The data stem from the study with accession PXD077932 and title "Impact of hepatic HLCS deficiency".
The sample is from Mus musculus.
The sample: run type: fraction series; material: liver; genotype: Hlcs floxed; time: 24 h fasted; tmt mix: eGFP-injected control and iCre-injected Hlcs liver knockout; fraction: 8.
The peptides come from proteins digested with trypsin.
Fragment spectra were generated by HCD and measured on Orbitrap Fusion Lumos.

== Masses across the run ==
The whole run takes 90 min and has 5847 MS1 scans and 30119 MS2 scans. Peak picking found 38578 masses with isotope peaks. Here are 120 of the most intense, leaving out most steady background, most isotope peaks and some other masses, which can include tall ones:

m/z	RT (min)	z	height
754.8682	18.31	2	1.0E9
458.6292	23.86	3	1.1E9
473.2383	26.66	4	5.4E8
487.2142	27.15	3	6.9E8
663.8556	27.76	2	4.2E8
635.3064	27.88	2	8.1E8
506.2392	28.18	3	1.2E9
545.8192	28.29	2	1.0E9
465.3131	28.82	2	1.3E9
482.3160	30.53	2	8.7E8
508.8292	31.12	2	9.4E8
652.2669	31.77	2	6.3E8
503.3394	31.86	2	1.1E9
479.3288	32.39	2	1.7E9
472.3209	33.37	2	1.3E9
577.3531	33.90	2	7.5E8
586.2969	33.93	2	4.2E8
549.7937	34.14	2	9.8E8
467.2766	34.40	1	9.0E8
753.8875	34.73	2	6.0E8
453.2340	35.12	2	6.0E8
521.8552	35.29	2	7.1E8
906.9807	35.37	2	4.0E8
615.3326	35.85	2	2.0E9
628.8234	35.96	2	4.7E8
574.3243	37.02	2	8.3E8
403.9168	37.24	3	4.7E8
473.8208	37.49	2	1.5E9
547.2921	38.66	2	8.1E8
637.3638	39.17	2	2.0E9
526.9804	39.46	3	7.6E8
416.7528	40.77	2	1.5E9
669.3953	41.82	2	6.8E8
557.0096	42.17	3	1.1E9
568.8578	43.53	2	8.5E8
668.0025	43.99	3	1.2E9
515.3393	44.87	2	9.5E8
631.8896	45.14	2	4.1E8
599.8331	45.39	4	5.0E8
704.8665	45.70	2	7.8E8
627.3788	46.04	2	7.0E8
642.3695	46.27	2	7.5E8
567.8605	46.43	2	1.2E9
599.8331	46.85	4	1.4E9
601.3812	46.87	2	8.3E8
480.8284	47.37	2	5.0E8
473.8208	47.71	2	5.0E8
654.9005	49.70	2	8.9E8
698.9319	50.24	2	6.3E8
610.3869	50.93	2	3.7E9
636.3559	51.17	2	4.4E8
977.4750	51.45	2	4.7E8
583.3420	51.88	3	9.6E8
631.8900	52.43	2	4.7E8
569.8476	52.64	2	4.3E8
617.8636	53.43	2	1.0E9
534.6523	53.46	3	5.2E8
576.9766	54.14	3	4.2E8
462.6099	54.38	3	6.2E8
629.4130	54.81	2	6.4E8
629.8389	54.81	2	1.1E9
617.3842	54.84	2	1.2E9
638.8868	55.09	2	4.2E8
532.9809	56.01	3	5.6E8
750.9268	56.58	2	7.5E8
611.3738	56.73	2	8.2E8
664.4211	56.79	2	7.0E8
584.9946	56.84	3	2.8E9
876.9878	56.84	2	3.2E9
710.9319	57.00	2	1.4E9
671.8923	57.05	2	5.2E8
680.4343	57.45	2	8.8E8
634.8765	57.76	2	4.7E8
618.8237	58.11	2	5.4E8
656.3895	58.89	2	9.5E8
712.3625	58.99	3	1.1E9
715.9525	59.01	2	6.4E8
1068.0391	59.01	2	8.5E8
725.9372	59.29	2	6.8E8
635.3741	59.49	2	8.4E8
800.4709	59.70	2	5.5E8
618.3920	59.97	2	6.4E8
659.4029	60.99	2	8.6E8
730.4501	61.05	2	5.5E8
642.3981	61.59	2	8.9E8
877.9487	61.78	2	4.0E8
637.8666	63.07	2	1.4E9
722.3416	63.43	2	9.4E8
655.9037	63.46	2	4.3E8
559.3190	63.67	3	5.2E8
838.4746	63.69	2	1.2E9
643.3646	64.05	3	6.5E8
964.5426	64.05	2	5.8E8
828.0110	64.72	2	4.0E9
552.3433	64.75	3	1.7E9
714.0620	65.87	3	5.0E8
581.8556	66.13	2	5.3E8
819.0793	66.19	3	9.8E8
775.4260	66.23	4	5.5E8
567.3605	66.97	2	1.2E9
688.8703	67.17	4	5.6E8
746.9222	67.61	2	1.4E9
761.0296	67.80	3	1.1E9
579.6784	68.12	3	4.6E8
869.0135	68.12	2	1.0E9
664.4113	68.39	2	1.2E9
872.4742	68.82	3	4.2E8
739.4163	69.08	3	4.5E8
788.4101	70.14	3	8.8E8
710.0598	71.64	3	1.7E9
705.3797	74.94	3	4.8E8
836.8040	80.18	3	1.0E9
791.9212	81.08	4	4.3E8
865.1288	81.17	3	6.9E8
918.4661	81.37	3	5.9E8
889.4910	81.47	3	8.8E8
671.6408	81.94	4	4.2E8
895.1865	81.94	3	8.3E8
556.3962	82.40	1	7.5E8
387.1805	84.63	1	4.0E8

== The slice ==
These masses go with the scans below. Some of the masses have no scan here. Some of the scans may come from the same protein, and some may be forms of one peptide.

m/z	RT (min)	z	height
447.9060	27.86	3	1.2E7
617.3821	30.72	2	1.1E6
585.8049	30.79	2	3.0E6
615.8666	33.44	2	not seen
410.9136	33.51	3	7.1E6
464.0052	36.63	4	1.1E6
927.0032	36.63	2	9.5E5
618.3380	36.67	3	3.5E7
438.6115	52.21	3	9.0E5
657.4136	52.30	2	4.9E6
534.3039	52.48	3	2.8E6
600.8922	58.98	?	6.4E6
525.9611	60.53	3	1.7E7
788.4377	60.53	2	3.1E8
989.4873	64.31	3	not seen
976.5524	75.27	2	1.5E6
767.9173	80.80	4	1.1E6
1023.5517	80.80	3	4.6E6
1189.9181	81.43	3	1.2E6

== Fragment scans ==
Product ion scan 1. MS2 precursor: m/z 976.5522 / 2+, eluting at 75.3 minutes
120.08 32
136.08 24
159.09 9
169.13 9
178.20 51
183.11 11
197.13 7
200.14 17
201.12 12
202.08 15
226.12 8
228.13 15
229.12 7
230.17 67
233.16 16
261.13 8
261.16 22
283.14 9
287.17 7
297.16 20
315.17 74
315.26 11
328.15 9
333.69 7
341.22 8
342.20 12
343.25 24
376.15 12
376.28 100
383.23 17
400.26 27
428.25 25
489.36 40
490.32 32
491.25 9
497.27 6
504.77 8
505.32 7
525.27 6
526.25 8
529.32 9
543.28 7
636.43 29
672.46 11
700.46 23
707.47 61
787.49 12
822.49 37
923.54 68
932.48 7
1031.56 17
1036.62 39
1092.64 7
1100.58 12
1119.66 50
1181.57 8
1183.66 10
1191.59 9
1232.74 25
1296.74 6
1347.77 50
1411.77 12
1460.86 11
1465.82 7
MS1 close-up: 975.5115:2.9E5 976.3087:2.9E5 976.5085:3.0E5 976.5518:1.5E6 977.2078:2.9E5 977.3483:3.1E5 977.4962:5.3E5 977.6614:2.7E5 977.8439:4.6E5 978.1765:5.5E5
Top candidate: ISNLIDIM(ox)ITDAFLK(tmt), secure
Source protein: Deoxynucleoside triphosphate triphosphohydrolase SAMHD1 (Samhd1, Q60710)
Peaks accounted for:
120.08 32 immonium F
136.08 24 unknown
159.09 9 unknown
169.13 9 unknown
178.20 51 unknown
183.11 11 b2-H2O
197.13 7 unknown
200.14 17 NL-CO internal
201.12 12 b2
202.08 15 SN internal
226.12 8 unknown
228.13 15 NL internal
229.12 7 ID internal
230.17 67 whole tag
233.16 16 FL-CO internal
261.13 8 IM(ox) internal
261.16 22 FL internal
283.14 9 unknown
287.17 7 a3
297.16 20 b3-H2O
315.17 74 b3
315.26 11 unknown
328.15 9 unknown
333.69 7 unknown
341.22 8 NLI internal
342.20 12 LID internal
343.25 24 unknown
376.15 12 DIM(ox) internal
376.28 100 y1
383.23 17 unknown
400.26 27 a4
428.25 25 b4
489.36 40 y2
490.32 32 unknown
491.25 9 unknown
497.27 6 unknown
504.77 8 unknown
505.32 7 unknown
525.27 6 unknown
526.25 8 unknown
529.32 9 unknown
543.28 7 unknown
636.43 29 y3
672.46 11 unknown
700.46 23 unknown
707.47 61 y4
787.49 12 unknown
822.49 37 y5
923.54 68 y6
932.48 7 unknown
1031.56 17 unknown
1036.62 39 y7
1092.64 7 unknown
1100.58 12 unknown
1119.66 50 y8-CH4SO
1181.57 8 unknown
1183.66 10 y8
1191.59 9 unknown
1232.74 25 y9-CH4SO
1296.74 6 y9
1347.77 50 y10-CH4SO
1411.77 12 y10
1460.86 11 y11-CH4SO
1465.82 7 unknown

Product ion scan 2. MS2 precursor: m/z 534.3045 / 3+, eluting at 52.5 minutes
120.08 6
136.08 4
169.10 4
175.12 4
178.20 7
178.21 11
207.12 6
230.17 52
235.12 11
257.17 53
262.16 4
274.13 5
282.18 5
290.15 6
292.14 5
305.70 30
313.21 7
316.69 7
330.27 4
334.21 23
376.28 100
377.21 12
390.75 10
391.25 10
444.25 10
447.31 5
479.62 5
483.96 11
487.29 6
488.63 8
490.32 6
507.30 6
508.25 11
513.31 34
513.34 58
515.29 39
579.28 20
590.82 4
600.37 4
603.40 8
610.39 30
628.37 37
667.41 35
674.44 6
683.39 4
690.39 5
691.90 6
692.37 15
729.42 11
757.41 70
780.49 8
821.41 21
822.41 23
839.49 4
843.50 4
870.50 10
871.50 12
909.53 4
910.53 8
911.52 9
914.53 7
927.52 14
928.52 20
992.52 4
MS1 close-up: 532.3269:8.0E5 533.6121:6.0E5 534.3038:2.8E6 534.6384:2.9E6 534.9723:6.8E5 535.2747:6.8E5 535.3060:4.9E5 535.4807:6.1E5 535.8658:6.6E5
Top candidate: (tmt)-M(ox)MALELGPHK(tmt), probable
Source protein: L-xylulose reductase (Dcxr, Q91X52)
Peaks accounted for:
120.08 6 unknown
136.08 4 unknown
169.10 4 unknown
175.12 4 unknown
178.20 7 unknown
178.21 11 unknown
207.12 6 PH-CO internal
230.17 52 whole tag
235.12 11 PH internal
257.17 53 y2++
262.16 4 unknown
274.13 5 unknown
282.18 5 unknown
290.15 6 unknown
292.14 5 GPH internal
305.70 30 y3++
313.21 7 unknown
316.69 7 unknown
330.27 4 unknown
334.21 23 y4++
376.28 100 y1
377.21 12 b1
390.75 10 y5++
391.25 10 y5++ isotope
444.25 10 b2-CH4SO
447.31 5 unknown
479.62 5 unknown
483.96 11 unknown
487.29 6 unknown
488.63 8 unknown
490.32 6 unknown
507.30 6 unknown
508.25 11 b2
513.31 34 unknown
513.34 58 y2
515.29 39 b3-CH4SO
579.28 20 b3
590.82 4 unknown
600.37 4 unknown
603.40 8 unknown
610.39 30 y3
628.37 37 b4-CH4SO
667.41 35 y4
674.44 6 unknown
683.39 4 unknown
690.39 5 unknown
691.90 6 unknown
692.37 15 b4
729.42 11 unknown
757.41 70 b5-CH4SO
780.49 8 y5
821.41 21 b5
822.41 23 unknown
839.49 4 unknown
843.50 4 unknown
870.50 10 b6-CH4SO
871.50 12 unknown
909.53 4 y6
910.53 8 unknown
911.52 9 unknown
914.53 7 unknown
927.52 14 b7-CH4SO
928.52 20 unknown
992.52 4 unknown

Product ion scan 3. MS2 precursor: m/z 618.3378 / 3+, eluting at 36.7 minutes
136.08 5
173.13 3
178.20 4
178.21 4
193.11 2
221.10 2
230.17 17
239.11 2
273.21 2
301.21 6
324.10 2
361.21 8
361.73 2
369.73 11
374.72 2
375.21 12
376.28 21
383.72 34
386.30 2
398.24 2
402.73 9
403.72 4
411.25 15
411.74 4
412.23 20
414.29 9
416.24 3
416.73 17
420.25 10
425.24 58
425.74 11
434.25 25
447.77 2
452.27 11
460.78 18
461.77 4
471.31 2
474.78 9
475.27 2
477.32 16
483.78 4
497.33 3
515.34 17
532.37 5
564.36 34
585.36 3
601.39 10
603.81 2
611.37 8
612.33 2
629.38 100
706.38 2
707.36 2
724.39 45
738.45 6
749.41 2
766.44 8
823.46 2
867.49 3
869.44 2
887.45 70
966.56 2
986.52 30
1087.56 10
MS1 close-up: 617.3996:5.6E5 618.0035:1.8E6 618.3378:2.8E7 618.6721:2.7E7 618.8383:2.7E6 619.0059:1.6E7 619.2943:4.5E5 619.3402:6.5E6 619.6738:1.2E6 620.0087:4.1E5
Top candidate: (tmt)-ALTNHTVYC(cam)STK(tmt), secure
Source protein: L-xylulose reductase (Dcxr, Q91X52)
Peaks accounted for:
136.08 5 immonium Y
173.13 3 unknown
178.20 4 unknown
178.21 4 unknown
193.11 2 unknown
221.10 2 HT-H2O internal
230.17 17 whole tag
239.11 2 HT internal
273.21 2 a1
301.21 6 b1
324.10 2 YC(cam) internal
361.21 8 unknown
361.73 2 unknown
369.73 11 unknown
374.72 2 b5-H2O++
375.21 12 b5-NH3++
376.28 21 y1
383.72 34 b5++
386.30 2 a2
398.24 2 unknown
402.73 9 unknown
403.72 4 unknown
411.25 15 unknown
411.74 4 unknown
412.23 20 unknown
414.29 9 b2
416.24 3 unknown
416.73 17 unknown
420.25 10 unknown
425.24 58 b6-H2O++
425.74 11 b6-NH3++
434.25 25 b6++
447.77 2 unknown
452.27 11 unknown
460.78 18 unknown
461.77 4 unknown
471.31 2 unknown
474.78 9 b7-H2O++
475.27 2 b7-NH3++
477.32 16 y2
483.78 4 b7++
497.33 3 b3-H2O
515.34 17 b3
532.37 5 unknown
564.36 34 y3
585.36 3 unknown
601.39 10 a4
603.81 2 y8-H2O++
611.37 8 b4-H2O
612.33 2 precursor-H2O+++
629.38 100 b4
706.38 2 y4-H2O
707.36 2 y4-NH3
724.39 45 y4
738.45 6 a5
749.41 2 b5-NH3
766.44 8 b5
823.46 2 unknown
867.49 3 b6
869.44 2 y5-H2O
887.45 70 y5
966.56 2 b7
986.52 30 y6
1087.56 10 y7

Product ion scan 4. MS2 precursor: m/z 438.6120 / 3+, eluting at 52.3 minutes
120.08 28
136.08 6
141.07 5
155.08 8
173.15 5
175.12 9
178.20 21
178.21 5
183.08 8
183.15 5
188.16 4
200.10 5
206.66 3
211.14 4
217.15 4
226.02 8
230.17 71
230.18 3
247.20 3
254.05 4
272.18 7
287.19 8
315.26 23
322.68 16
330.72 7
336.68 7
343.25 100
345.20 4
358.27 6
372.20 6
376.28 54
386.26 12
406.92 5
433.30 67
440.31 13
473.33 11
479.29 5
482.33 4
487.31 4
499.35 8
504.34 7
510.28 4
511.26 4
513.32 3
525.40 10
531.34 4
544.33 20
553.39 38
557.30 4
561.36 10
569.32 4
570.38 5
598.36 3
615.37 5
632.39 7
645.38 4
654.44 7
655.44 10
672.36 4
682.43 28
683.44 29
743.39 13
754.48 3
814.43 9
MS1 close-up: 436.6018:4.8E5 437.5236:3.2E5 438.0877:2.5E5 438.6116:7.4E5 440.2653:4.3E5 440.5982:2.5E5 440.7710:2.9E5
Top candidate: (tmt)-LPLEAQGK(tmt), secure
Source protein: Ubiquitin-protein ligase E3A (Ube3a, O08759)
Peaks accounted for:
120.08 28 unknown
136.08 6 unknown
141.07 5 unknown
155.08 8 unknown
173.15 5 unknown
175.12 9 unknown
178.20 21 unknown
178.21 5 unknown
183.08 8 unknown
183.15 5 PL-CO internal
188.16 4 unknown
200.10 5 AQ internal
206.66 3 unknown
211.14 4 PL internal
217.15 4 y2++
226.02 8 unknown
230.17 71 whole tag
230.18 3 unknown
247.20 3 unknown
254.05 4 unknown
272.18 7 unknown
287.19 8 unknown
315.26 23 a1
322.68 16 unknown
330.72 7 unknown
336.68 7 unknown
343.25 100 b1
345.20 4 unknown
358.27 6 y1-H2O
372.20 6 unknown
376.28 54 y1
386.26 12 unknown
406.92 5 unknown
433.30 67 y2
440.31 13 b2
473.33 11 unknown
479.29 5 unknown
482.33 4 unknown
487.31 4 unknown
499.35 8 unknown
504.34 7 unknown
510.28 4 unknown
511.26 4 unknown
513.32 3 unknown
525.40 10 a3
531.34 4 unknown
544.33 20 y3-NH3
553.39 38 b3
557.30 4 unknown
561.36 10 y3
569.32 4 unknown
570.38 5 unknown
598.36 3 unknown
615.37 5 y4-NH3
632.39 7 y4
645.38 4 unknown
654.44 7 a4
655.44 10 unknown
672.36 4 unknown
682.43 28 b4
683.44 29 unknown
743.39 13 unknown
754.48 3 unknown
814.43 9 unknown

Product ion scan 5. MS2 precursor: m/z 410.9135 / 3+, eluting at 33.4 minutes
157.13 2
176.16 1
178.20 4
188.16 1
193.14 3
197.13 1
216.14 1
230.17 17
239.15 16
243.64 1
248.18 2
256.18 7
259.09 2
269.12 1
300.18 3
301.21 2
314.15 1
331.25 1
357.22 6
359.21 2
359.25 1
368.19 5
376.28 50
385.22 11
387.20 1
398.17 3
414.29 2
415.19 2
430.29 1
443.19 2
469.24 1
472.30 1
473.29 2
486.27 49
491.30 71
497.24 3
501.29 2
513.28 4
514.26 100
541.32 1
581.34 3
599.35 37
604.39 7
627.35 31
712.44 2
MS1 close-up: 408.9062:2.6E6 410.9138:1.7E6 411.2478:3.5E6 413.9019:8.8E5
Top candidate: VREELIDK(tmt), secure
Source protein: Isoleucine--tRNA ligase, cytoplasmic (Iars1, Q8BU30)
Peaks accounted for:
157.13 2 unknown
176.16 1 unknown
178.20 4 unknown
188.16 1 unknown
193.14 3 unknown
197.13 1 unknown
216.14 1 unknown
230.17 17 whole tag
239.15 16 b2-NH3
243.64 1 unknown
248.18 2 unknown
256.18 7 b2
259.09 2 EE internal
269.12 1 unknown
300.18 3 unknown
301.21 2 unknown
314.15 1 unknown
331.25 1 unknown
357.22 6 a3
359.21 2 unknown
359.25 1 y1-NH3
368.19 5 b3-NH3
376.28 50 y1
385.22 11 b3
387.20 1 unknown
398.17 3 unknown
414.29 2 unknown
415.19 2 REE internal
430.29 1 unknown
443.19 2 unknown
469.24 1 unknown
472.30 1 unknown
473.29 2 y2-H2O
486.27 49 a4
491.30 71 y2
497.24 3 b4-NH3
501.29 2 unknown
513.28 4 unknown
514.26 100 b4
541.32 1 unknown
581.34 3 unknown
599.35 37 a5
604.39 7 y3
627.35 31 b5
712.44 2 unknown

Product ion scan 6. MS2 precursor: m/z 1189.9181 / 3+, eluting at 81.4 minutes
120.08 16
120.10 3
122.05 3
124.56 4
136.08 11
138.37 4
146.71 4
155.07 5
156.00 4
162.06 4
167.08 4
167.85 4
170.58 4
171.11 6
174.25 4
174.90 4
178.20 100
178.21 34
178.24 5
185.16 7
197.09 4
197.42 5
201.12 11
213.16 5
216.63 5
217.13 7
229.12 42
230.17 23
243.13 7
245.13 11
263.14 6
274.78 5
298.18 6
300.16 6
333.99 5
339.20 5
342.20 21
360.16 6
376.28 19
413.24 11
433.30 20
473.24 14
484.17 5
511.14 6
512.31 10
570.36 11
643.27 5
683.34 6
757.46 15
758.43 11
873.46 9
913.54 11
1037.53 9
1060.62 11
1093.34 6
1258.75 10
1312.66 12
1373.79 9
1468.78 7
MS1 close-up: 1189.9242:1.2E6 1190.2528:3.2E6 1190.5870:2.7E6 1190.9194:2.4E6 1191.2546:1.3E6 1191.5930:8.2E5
Top candidate: VEIVAINDPFIDLNYMVYM(ox)FQYDSTHGK(tmt), uncertain; VEIVAINDPFIDLNYM(ox)VYMFQYDSTHGK(tmt), outside chance
The peaks do not settle the modification site.
Source protein: Glyceraldehyde-3-phosphate dehydrogenase (Gapdh, P16858)
Fragments explained for the leading candidate:
120.08 16 immonium F
120.10 3 unknown
122.05 3 unknown
124.56 4 unknown
136.08 11 immonium Y
138.37 4 unknown
146.71 4 unknown
155.07 5 unknown
156.00 4 unknown
162.06 4 unknown
167.08 4 unknown
167.85 4 unknown
170.58 4 unknown
171.11 6 unknown
174.25 4 unknown
174.90 4 unknown
178.20 100 unknown
178.21 34 unknown
178.24 5 unknown
185.16 7 unknown
197.09 4 unknown
197.42 5 unknown
201.12 11 a2
213.16 5 unknown
216.63 5 unknown
217.13 7 unknown
229.12 42 b2
230.17 23 whole tag
243.13 7 unknown
245.13 11 unknown
263.14 6 unknown
274.78 5 unknown
298.18 6 unknown
300.16 6 unknown
333.99 5 unknown
339.20 5 unknown
342.20 21 b3
360.16 6 DPF internal
376.28 19 y1
413.24 11 EIVA internal
433.30 20 y2
473.24 14 DPFI internal
484.17 5 unknown
511.14 6 unknown
512.31 10 b5
570.36 11 y3
643.27 5 unknown
683.34 6 unknown
757.46 15 unknown
758.43 11 y5
873.46 9 y6
913.54 11 unknown
1037.53 9 unknown
1060.62 11 unknown
1093.34 6 unknown
1258.75 10 unknown
1312.66 12 unknown
1373.79 9 unknown
1468.78 7 unknown

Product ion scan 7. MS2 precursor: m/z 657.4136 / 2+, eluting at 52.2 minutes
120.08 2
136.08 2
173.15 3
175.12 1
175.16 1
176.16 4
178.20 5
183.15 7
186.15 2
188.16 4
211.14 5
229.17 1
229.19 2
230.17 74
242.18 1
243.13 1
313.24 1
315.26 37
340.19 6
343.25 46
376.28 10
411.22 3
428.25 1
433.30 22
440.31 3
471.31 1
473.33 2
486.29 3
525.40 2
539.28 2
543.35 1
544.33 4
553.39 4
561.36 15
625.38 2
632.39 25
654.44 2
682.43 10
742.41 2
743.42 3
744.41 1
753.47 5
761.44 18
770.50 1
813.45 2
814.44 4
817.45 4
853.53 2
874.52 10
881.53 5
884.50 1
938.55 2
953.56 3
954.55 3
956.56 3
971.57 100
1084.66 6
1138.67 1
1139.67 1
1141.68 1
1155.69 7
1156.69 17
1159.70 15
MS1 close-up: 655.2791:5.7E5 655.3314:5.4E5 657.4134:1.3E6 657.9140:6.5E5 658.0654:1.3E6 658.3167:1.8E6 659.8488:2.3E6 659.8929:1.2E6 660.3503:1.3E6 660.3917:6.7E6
The same neutral mass as scan 4, in a different charge state and at about the same time. Shared peaks include that scan's b1, b2, b3, b4, y1, y2, y3 and y4.
Top candidate: (tmt)-LPLEAQGK(tmt), secure
Source protein: Ubiquitin-protein ligase E3A (Ube3a, O08759)
Peaks accounted for:
120.08 2 unknown
136.08 2 unknown
173.15 3 unknown
175.12 1 unknown
175.16 1 unknown
176.16 4 unknown
178.20 5 unknown
183.15 7 PL-CO internal
186.15 2 unknown
188.16 4 unknown
211.14 5 PL internal
229.17 1 unknown
229.19 2 unknown
230.17 74 whole tag
242.18 1 unknown
243.13 1 LE internal
313.24 1 unknown
315.26 37 a1
340.19 6 PLE internal
343.25 46 b1
376.28 10 y1
411.22 3 PLEA internal
428.25 1 unknown
433.30 22 y2
440.31 3 b2
471.31 1 unknown
473.33 2 unknown
486.29 3 y7++
525.40 2 a3
539.28 2 PLEAQ internal
543.35 1 y3-H2O
544.33 4 y3-NH3
553.39 4 b3
561.36 15 y3
625.38 2 unknown
632.39 25 y4
654.44 2 a4
682.43 10 b4
742.41 2 unknown
743.42 3 y5-H2O
744.41 1 y5-NH3
753.47 5 b5
761.44 18 y5
770.50 1 unknown
813.45 2 unknown
814.44 4 unknown
817.45 4 unknown
853.53 2 a6
874.52 10 y6
881.53 5 b6
884.50 1 unknown
938.55 2 b7
953.56 3 y7-H2O
954.55 3 y7-NH3
956.56 3 unknown
971.57 100 y7
1084.66 6 unknown
1138.67 1 unknown
1139.67 1 unknown
1141.68 1 unknown
1155.69 7 unknown
1156.69 17 unknown
1159.70 15 unknown

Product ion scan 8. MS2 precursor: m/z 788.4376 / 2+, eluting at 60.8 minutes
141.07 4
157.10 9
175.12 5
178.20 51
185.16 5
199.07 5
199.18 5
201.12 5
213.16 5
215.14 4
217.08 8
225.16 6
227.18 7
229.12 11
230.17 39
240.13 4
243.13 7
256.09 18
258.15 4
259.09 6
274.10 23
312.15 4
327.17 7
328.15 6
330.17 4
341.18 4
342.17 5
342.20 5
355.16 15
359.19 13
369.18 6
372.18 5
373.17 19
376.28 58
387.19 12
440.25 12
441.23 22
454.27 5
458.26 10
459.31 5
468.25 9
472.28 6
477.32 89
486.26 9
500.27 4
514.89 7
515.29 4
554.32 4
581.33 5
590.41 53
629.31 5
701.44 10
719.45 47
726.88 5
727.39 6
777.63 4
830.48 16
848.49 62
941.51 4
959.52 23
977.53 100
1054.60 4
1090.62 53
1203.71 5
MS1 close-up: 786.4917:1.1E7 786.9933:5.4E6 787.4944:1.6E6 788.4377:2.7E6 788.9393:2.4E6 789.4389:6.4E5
Top candidate: VGTDLLEEEITK(tmt), secure
Source protein: Elongation factor 1-delta (Eef1d, P57776)
Peaks accounted for:
141.07 4 unknown
157.10 9 b2
175.12 5 unknown
178.20 51 unknown
185.16 5 unknown
199.07 5 TD-H2O internal
199.18 5 LL-CO internal
201.12 5 DL-CO internal
213.16 5 unknown
215.14 4 IT internal
217.08 8 TD internal
225.16 6 unknown
227.18 7 LL internal
229.12 11 DL internal
230.17 39 whole tag
240.13 4 b3-H2O
243.13 7 LE internal
256.09 18 GTD-H2O internal
258.15 4 b3
259.09 6 EE internal
274.10 23 GTD internal
312.15 4 TDL-H2O internal
327.17 7 unknown
328.15 6 unknown
330.17 4 TDL internal
341.18 4 unknown
342.17 5 unknown
342.20 5 DLL internal
355.16 15 b4-H2O
359.19 13 unknown
369.18 6 unknown
372.18 5 LEE internal
373.17 19 b4
376.28 58 y1
387.19 12 GTDL internal
440.25 12 unknown
441.23 22 unknown
454.27 5 unknown
458.26 10 a5
459.31 5 y2-H2O
468.25 9 b5-H2O
472.28 6 unknown
477.32 89 y2
486.26 9 b5
500.27 4 unknown
514.89 7 unknown
515.29 4 unknown
554.32 4 unknown
581.33 5 b6-H2O
590.41 53 y3
629.31 5 unknown
701.44 10 y4-H2O
719.45 47 y4
726.88 5 unknown
727.39 6 unknown
777.63 4 unknown
830.48 16 y5-H2O
848.49 62 y5
941.51 4 unknown
959.52 23 y6-H2O
977.53 100 y6
1054.60 4 unknown
1090.62 53 y7
1203.71 5 y8

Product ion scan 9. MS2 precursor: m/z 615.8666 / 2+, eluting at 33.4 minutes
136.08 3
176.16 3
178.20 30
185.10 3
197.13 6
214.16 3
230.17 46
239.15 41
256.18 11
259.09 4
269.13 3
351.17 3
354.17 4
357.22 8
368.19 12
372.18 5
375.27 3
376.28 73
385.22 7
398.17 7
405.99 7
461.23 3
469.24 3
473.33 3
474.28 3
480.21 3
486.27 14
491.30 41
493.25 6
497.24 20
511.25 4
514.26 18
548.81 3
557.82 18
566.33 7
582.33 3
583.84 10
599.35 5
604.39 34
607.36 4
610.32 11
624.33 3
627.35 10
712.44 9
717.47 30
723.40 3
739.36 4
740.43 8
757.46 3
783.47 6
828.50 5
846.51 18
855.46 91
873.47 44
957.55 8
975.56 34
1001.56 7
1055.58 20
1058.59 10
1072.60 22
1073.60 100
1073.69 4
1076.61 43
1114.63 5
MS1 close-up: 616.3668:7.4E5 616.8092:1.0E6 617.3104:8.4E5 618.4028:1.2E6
Same neutral mass as scan 5, at another charge and at about the same time. The peaks in common include scan 5's b2, b3, b4, b5, y1, y2 and y3.
Top candidate: VREELIDK(tmt), secure
Source protein: Isoleucine--tRNA ligase, cytoplasmic (Iars1, Q8BU30)
Peaks accounted for:
136.08 3 unknown
176.16 3 unknown
178.20 30 unknown
185.10 3 unknown
197.13 6 unknown
214.16 3 unknown
230.17 46 whole tag
239.15 41 b2-NH3
256.18 11 b2
259.09 4 EE internal
269.13 3 unknown
351.17 3 unknown
354.17 4 EEL-H2O internal
357.22 8 a3
368.19 12 b3-NH3
372.18 5 EEL internal
375.27 3 unknown
376.28 73 y1
385.22 7 b3
398.17 7 unknown
405.99 7 unknown
461.23 3 unknown
469.24 3 unknown
473.33 3 unknown
474.28 3 y2-NH3
480.21 3 unknown
486.27 14 a4
491.30 41 y2
493.25 6 unknown
497.24 20 b4-NH3
511.25 4 unknown
514.26 18 b4
548.81 3 unknown
557.82 18 y7-NH3++
566.33 7 y7++
582.33 3 unknown
583.84 10 unknown
599.35 5 a5
604.39 34 y3
607.36 4 precursor-NH3++
610.32 11 b5-NH3
624.33 3 unknown
627.35 10 b5
712.44 9 a6
717.47 30 y4
723.40 3 b6-NH3
739.36 4 unknown
740.43 8 b6
757.46 3 unknown
783.47 6 unknown
828.50 5 y5-H2O
846.51 18 y5
855.46 91 b7
873.47 44 unknown
957.55 8 y6-H2O
975.56 34 y6
1001.56 7 unknown
1055.58 20 unknown
1058.59 10 unknown
1072.60 22 unknown
1073.60 100 unknown
1073.69 4 unknown
1076.61 43 unknown
1114.63 5 y7-NH3

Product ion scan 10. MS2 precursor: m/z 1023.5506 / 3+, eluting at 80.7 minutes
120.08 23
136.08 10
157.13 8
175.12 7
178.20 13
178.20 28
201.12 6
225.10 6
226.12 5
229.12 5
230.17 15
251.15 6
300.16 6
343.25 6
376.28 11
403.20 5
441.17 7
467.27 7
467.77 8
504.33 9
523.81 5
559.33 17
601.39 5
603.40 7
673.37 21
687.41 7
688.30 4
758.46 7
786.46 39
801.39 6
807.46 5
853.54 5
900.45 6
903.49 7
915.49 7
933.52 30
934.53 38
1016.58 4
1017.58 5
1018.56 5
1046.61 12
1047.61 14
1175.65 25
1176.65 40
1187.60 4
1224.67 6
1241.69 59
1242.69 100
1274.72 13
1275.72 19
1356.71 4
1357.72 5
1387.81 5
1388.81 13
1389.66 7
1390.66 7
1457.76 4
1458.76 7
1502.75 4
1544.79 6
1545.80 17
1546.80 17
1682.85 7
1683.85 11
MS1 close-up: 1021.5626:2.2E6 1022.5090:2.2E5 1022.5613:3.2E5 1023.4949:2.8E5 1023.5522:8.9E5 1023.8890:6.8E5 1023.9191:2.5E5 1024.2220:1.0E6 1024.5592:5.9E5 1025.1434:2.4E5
Top candidate: (tmt)-LTDNIFLEVLHSTDPQLSEAQSILR, secure
Source protein: Deoxynucleoside triphosphate triphosphohydrolase SAMHD1 (Samhd1, Q60710)
Peaks accounted for:
120.08 23 immonium F
136.08 10 unknown
157.13 8 unknown
175.12 7 y1
178.20 13 unknown
178.20 28 unknown
201.12 6 unknown
225.10 6 unknown
226.12 5 unknown
229.12 5 unknown
230.17 15 whole tag
251.15 6 unknown
300.16 6 unknown
343.25 6 b1
376.28 11 unknown
403.20 5 unknown
441.17 7 HSTD internal
467.27 7 unknown
467.77 8 unknown
504.33 9 unknown
523.81 5 unknown
559.33 17 b3
601.39 5 unknown
603.40 7 unknown
673.37 21 b4
687.41 7 y6
688.30 4 unknown
758.46 7 a5
786.46 39 b5
801.39 6 unknown
807.46 5 unknown
853.54 5 unknown
900.45 6 unknown
903.49 7 y8
915.49 7 unknown
933.52 30 b6
934.53 38 unknown
1016.58 4 y9
1017.58 5 unknown
1018.56 5 unknown
1046.61 12 b7
1047.61 14 b7 isotope
1175.65 25 b8
1176.65 40 unknown
1187.60 4 unknown
1224.67 6 unknown
1241.69 59 y11
1242.69 100 unknown
1274.72 13 b9
1275.72 19 b9 isotope
1356.71 4 y12
1357.72 5 y12 isotope
1387.81 5 b10
1388.81 13 unknown
1389.66 7 unknown
1390.66 7 unknown
1457.76 4 y13
1458.76 7 unknown
1502.75 4 unknown
1544.79 6 y14
1545.80 17 unknown
1546.80 17 unknown
1682.85 7 unknown
1683.85 11 unknown

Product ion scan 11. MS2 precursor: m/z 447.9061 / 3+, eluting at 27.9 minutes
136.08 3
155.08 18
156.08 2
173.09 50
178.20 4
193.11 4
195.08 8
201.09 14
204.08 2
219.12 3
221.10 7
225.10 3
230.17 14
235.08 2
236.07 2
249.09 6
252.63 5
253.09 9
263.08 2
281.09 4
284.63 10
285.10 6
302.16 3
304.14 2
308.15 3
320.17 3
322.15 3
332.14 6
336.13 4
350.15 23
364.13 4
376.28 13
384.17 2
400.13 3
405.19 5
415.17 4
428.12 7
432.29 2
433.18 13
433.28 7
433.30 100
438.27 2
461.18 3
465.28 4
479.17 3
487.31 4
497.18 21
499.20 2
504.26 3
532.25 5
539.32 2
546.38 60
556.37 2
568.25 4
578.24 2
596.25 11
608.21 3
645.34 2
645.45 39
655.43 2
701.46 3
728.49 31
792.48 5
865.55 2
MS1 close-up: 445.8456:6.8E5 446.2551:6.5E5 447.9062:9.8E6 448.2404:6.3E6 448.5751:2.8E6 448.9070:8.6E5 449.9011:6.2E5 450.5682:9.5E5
Top candidate: AEPDHM(ox)VLGK(tmt), secure
Source protein: Isoleucine--tRNA ligase, cytoplasmic (Iars1, Q8BU30)
Peaks accounted for:
136.08 3 unknown
155.08 18 unknown
156.08 2 unknown
173.09 50 a2
178.20 4 unknown
193.11 4 unknown
195.08 8 unknown
201.09 14 b2
204.08 2 unknown
219.12 3 unknown
221.10 7 unknown
225.10 3 DH-CO internal
230.17 14 whole tag
235.08 2 unknown
236.07 2 unknown
249.09 6 unknown
252.63 5 unknown
253.09 9 DH internal
263.08 2 unknown
281.09 4 unknown
284.63 10 unknown
285.10 6 HM(ox) internal
302.16 3 unknown
304.14 2 unknown
308.15 3 unknown
320.17 3 unknown
322.15 3 unknown
332.14 6 unknown
336.13 4 unknown
350.15 23 PDH internal
364.13 4 unknown
376.28 13 y1
384.17 2 HM(ox)V internal
400.13 3 DHM(ox) internal
405.19 5 unknown
415.17 4 unknown
428.12 7 unknown
432.29 2 unknown
433.18 13 unknown
433.28 7 y6-CH4SO++
433.30 100 y2
438.27 2 unknown
461.18 3 unknown
465.28 4 y6++
479.17 3 unknown
487.31 4 unknown
497.18 21 PDHM(ox) internal
499.20 2 DHM(ox)V internal
504.26 3 unknown
532.25 5 unknown
539.32 2 unknown
546.38 60 y3
556.37 2 unknown
568.25 4 unknown
578.24 2 unknown
596.25 11 PDHM(ox)V internal
608.21 3 unknown
645.34 2 unknown
645.45 39 y4
655.43 2 unknown
701.46 3 unknown
728.49 31 y5-CH4SO
792.48 5 y5
865.55 2 y6-CH4SO

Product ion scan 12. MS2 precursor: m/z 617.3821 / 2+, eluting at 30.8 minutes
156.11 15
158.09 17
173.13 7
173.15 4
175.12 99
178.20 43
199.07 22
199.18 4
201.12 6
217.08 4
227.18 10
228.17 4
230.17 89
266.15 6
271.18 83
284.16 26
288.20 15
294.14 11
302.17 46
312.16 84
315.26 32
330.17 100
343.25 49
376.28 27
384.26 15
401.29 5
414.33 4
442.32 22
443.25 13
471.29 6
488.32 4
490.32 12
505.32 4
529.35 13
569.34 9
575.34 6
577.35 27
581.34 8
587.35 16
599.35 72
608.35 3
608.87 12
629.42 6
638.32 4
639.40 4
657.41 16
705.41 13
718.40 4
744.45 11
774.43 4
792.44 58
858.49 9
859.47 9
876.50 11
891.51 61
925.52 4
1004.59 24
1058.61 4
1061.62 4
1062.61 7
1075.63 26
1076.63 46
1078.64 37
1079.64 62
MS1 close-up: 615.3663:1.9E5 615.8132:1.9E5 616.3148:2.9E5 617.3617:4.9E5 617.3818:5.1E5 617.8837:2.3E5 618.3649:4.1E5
Top candidate: (tmt)-IVSQSNK(tmt), secure
Source protein: Uncharacterized protein FLJ45252 homolog (Q6PIU9)
Peaks accounted for:
156.11 15 unknown
158.09 17 unknown
173.13 7 unknown
173.15 4 unknown
175.12 99 unknown
178.20 43 unknown
199.07 22 unknown
199.18 4 unknown
201.12 6 unknown
217.08 4 unknown
227.18 10 unknown
228.17 4 unknown
230.17 89 whole tag
266.15 6 unknown
271.18 83 unknown
284.16 26 unknown
288.20 15 unknown
294.14 11 unknown
302.17 46 unknown
312.16 84 unknown
315.26 32 a1
330.17 100 unknown
343.25 49 b1
376.28 27 y1
384.26 15 unknown
401.29 5 unknown
414.33 4 a2
442.32 22 b2
443.25 13 unknown
471.29 6 unknown
488.32 4 unknown
490.32 12 y2
505.32 4 unknown
529.35 13 b3
569.34 9 unknown
575.34 6 unknown
577.35 27 y3
581.34 8 unknown
587.35 16 unknown
599.35 72 unknown
608.35 3 unknown
608.87 12 precursor-NH3++
629.42 6 a4
638.32 4 unknown
639.40 4 b4-H2O
657.41 16 b4
705.41 13 y4
718.40 4 unknown
744.45 11 b5
774.43 4 y5-H2O
792.44 58 y5
858.49 9 b6
859.47 9 unknown
876.50 11 unknown
891.51 61 y6
925.52 4 unknown
1004.59 24 unknown
1058.61 4 unknown
1061.62 4 unknown
1062.61 7 unknown
1075.63 26 unknown
1076.63 46 unknown
1078.64 37 unknown
1079.64 62 unknown

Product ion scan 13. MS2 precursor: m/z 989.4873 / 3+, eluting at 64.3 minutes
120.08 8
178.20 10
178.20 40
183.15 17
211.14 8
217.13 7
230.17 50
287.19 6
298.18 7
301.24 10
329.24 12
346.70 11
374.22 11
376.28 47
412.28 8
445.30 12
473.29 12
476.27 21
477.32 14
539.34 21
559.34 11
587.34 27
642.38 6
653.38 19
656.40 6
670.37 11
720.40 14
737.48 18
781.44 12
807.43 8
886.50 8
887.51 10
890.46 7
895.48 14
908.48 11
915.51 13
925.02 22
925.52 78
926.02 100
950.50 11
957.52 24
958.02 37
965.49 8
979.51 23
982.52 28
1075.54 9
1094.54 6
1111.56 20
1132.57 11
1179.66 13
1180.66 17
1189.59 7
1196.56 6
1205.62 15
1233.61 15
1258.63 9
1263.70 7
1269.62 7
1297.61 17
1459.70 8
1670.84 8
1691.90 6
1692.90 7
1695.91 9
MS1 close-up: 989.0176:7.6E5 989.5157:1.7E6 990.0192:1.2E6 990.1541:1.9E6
Top candidate: (tmt)-VM(ox)PFSTAC(cam)GTPLSNFESNQNYK(tmt), secure
Source protein: Isoleucine--tRNA ligase, cytoplasmic (Iars1, Q8BU30)
Peaks accounted for:
120.08 8 immonium F
178.20 10 unknown
178.20 40 unknown
183.15 17 unknown
211.14 8 unknown
217.13 7 unknown
230.17 50 whole tag
287.19 6 unknown
298.18 7 PLS internal
301.24 10 a1
329.24 12 b1
346.70 11 unknown
374.22 11 unknown
376.28 47 y1
412.28 8 b2-CH4SO
445.30 12 unknown
473.29 12 unknown
476.27 21 b2
477.32 14 unknown
539.34 21 y2
559.34 11 unknown
587.34 27 unknown
642.38 6 unknown
653.38 19 y3
656.40 6 b4-CH4SO
670.37 11 unknown
720.40 14 b4
737.48 18 unknown
781.44 12 y4
807.43 8 b5
886.50 8 unknown
887.51 10 unknown
890.46 7 b6-H2O
895.48 14 y5
908.48 11 b6
915.51 13 b7-CH4SO
925.02 22 unknown
925.52 78 unknown
926.02 100 unknown
950.50 11 unknown
957.52 24 unknown
958.02 37 unknown
965.49 8 y6-NH3
979.51 23 b7
982.52 28 y6
1075.54 9 b8-CH4SO
1094.54 6 y7-NH3
1111.56 20 y7
1132.57 11 b9-CH4SO
1179.66 13 unknown
1180.66 17 unknown
1189.59 7 unknown
1196.56 6 b9
1205.62 15 unknown
1233.61 15 b10-CH4SO
1258.63 9 y8
1263.70 7 unknown
1269.62 7 a10
1297.61 17 b10
1459.70 8 y10
1670.84 8 unknown
1691.90 6 unknown
1692.90 7 unknown
1695.91 9 unknown

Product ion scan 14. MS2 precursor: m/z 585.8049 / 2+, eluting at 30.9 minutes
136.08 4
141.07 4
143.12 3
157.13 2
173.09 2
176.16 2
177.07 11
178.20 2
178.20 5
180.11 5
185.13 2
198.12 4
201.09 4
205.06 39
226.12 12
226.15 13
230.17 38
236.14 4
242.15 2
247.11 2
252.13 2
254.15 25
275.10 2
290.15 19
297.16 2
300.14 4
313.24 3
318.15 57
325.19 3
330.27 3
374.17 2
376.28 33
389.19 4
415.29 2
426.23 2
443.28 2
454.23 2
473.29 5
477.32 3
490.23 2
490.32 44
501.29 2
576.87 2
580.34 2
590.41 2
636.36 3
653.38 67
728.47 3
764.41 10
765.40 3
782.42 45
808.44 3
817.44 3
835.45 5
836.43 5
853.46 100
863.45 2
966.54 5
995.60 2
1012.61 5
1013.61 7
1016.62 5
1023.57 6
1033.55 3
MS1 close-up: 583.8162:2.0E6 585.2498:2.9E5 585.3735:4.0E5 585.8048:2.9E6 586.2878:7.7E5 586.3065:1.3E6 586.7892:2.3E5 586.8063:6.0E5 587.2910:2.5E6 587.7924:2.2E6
Top candidate: M(ox)GIAEYNK(tmt), secure
Source protein: Isoleucine--tRNA ligase, cytoplasmic (Iars1, Q8BU30)
Peaks accounted for:
136.08 4 immonium Y
141.07 4 b2-CH4SO
143.12 3 unknown
157.13 2 IA-CO internal
173.09 2 AE-CO internal
176.16 2 unknown
177.07 11 a2
178.20 2 unknown
178.20 5 unknown
180.11 5 unknown
185.13 2 IA internal
198.12 4 unknown
201.09 4 AE internal
205.06 39 b2
226.12 12 unknown
226.15 13 unknown
230.17 38 whole tag
236.14 4 unknown
242.15 2 GIA internal
247.11 2 unknown
252.13 2 unknown
254.15 25 b3-CH4SO
275.10 2 unknown
290.15 19 a3
297.16 2 unknown
300.14 4 b3-H2O
313.24 3 unknown
318.15 57 b3
325.19 3 b4-CH4SO
330.27 3 unknown
374.17 2 unknown
376.28 33 y1
389.19 4 b4
415.29 2 unknown
426.23 2 unknown
443.28 2 unknown
454.23 2 b5-CH4SO
473.29 5 y2-NH3
477.32 3 unknown
490.23 2 unknown
490.32 44 y2
501.29 2 unknown
576.87 2 unknown
580.34 2 unknown
590.41 2 unknown
636.36 3 y3-NH3
653.38 67 y3
728.47 3 unknown
764.41 10 y4-H2O
765.40 3 y4-NH3
782.42 45 y4
808.44 3 unknown
817.44 3 unknown
835.45 5 y5-H2O
836.43 5 y5-NH3
853.46 100 y5
863.45 2 unknown
966.54 5 y6
995.60 2 unknown
1012.61 5 unknown
1013.61 7 unknown
1016.62 5 unknown
1023.57 6 y7
1033.55 3 unknown

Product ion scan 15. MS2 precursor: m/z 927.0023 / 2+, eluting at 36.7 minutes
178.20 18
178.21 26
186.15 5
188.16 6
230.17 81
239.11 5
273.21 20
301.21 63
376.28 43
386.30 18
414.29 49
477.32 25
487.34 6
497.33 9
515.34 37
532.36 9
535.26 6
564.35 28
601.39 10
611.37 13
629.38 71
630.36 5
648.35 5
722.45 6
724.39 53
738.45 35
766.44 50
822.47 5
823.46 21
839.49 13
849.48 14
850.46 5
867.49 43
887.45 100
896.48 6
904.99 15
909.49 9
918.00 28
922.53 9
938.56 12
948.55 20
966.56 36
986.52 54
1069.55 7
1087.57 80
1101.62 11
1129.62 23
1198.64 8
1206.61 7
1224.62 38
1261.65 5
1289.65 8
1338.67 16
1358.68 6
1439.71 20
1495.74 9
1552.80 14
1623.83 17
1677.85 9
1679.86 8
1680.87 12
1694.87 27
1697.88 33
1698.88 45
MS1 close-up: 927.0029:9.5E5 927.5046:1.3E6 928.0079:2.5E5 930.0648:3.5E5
The same neutral mass as scan 3, in a different charge state and at about the same time. The peaks in common include that scan's b7, y1, y2, y3, y4, y5, y6 and y7.
Top candidate: (tmt)-ALTNHTVYC(cam)STK(tmt), secure
Source protein: L-xylulose reductase (Dcxr, Q91X52)
Peaks accounted for:
178.20 18 unknown
178.21 26 unknown
186.15 5 unknown
188.16 6 unknown
230.17 81 whole tag
239.11 5 HT internal
273.21 20 a1
301.21 63 b1
376.28 43 y1
386.30 18 a2
414.29 49 b2
477.32 25 y2
487.34 6 a3
497.33 9 b3-H2O
515.34 37 b3
532.36 9 unknown
535.26 6 unknown
564.35 28 y3
601.39 10 a4
611.37 13 b4-H2O
629.38 71 b4
630.36 5 unknown
648.35 5 unknown
722.45 6 unknown
724.39 53 y4
738.45 35 a5
766.44 50 b5
822.47 5 unknown
823.46 21 unknown
839.49 13 a6
849.48 14 b6-H2O
850.46 5 b6-NH3
867.49 43 b6
887.45 100 y5
896.48 6 unknown
904.99 15 unknown
909.49 9 unknown
918.00 28 precursor-H2O++
922.53 9 unknown
938.56 12 a7
948.55 20 b7-H2O
966.56 36 b7
986.52 54 y6
1069.55 7 y7-H2O
1087.57 80 y7
1101.62 11 a8
1129.62 23 b8
1198.64 8 unknown
1206.61 7 y8-H2O
1224.62 38 y8
1261.65 5 a9
1289.65 8 b9
1338.67 16 y9
1358.68 6 b10-H2O
1439.71 20 y10
1495.74 9 unknown
1552.80 14 y11
1623.83 17 unknown
1677.85 9 unknown
1679.86 8 unknown
1680.87 12 unknown
1694.87 27 unknown
1697.88 33 unknown
1698.88 45 unknown

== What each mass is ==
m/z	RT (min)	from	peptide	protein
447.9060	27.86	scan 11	AEPDHM(ox)VLGK(tmt)	Iars1
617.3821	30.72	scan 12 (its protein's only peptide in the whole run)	(tmt)-IVSQSNK(tmt)	Uncharacterized protein FLJ45252 homolog (Q6PIU9) (rests on one peptide)
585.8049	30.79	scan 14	M(ox)GIAEYNK(tmt)	Iars1
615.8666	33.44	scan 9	VREELIDK(tmt)	Iars1
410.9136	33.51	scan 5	VREELIDK(tmt)	Iars1
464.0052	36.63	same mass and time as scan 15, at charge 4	(tmt)-ALTNHTVYC(cam)STK(tmt)	Dcxr
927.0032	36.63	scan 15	(tmt)-ALTNHTVYC(cam)STK(tmt)	Dcxr
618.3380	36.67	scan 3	(tmt)-ALTNHTVYC(cam)STK(tmt)	Dcxr
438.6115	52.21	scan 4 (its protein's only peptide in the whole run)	(tmt)-LPLEAQGK(tmt)	Ube3a (rests on one peptide)
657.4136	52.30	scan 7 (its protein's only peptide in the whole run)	(tmt)-LPLEAQGK(tmt)	Ube3a (rests on one peptide)
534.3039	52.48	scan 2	(tmt)-M(ox)MALELGPHK(tmt)	Dcxr
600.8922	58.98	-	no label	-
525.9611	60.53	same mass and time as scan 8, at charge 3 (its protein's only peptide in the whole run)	VGTDLLEEEITK(tmt)	Eef1d (rests on one peptide)
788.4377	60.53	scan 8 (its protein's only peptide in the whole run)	VGTDLLEEEITK(tmt)	Eef1d (rests on one peptide)
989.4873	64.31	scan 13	(tmt)-VM(ox)PFSTAC(cam)GTPLSNFESNQNYK(tmt)	Iars1
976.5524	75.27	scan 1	ISNLIDIM(ox)ITDAFLK(tmt)	Samhd1
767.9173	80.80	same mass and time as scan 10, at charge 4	(tmt)-LTDNIFLEVLHSTDPQLSEAQSILR	Samhd1
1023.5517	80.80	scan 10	(tmt)-LTDNIFLEVLHSTDPQLSEAQSILR	Samhd1
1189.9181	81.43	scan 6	VEIVAINDPFIDLNYMVYM(ox)FQYDSTHGK(tmt) (site uncertain)	Gapdh

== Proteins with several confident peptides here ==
- Scans 1 and 10: 2 peptides of Deoxynucleoside triphosphate triphosphohydrolase SAMHD1 (Samhd1, Q60710). These scans cover residues 421-435 and 465-489 of its 658 residues.
- Scans 2, 3 and 15: 2 peptides of L-xylulose reductase (Dcxr, Q91X52). These scans cover residues 142-153 and 162-171 of its 244 residues.
- Scans 5, 9, 11, 13 and 14: 4 peptides of Isoleucine--tRNA ligase, cytoplasmic (Iars1, Q8BU30). These scans cover residues 111-118, 178-199, 809-816 and 894-903 of its 1262 residues.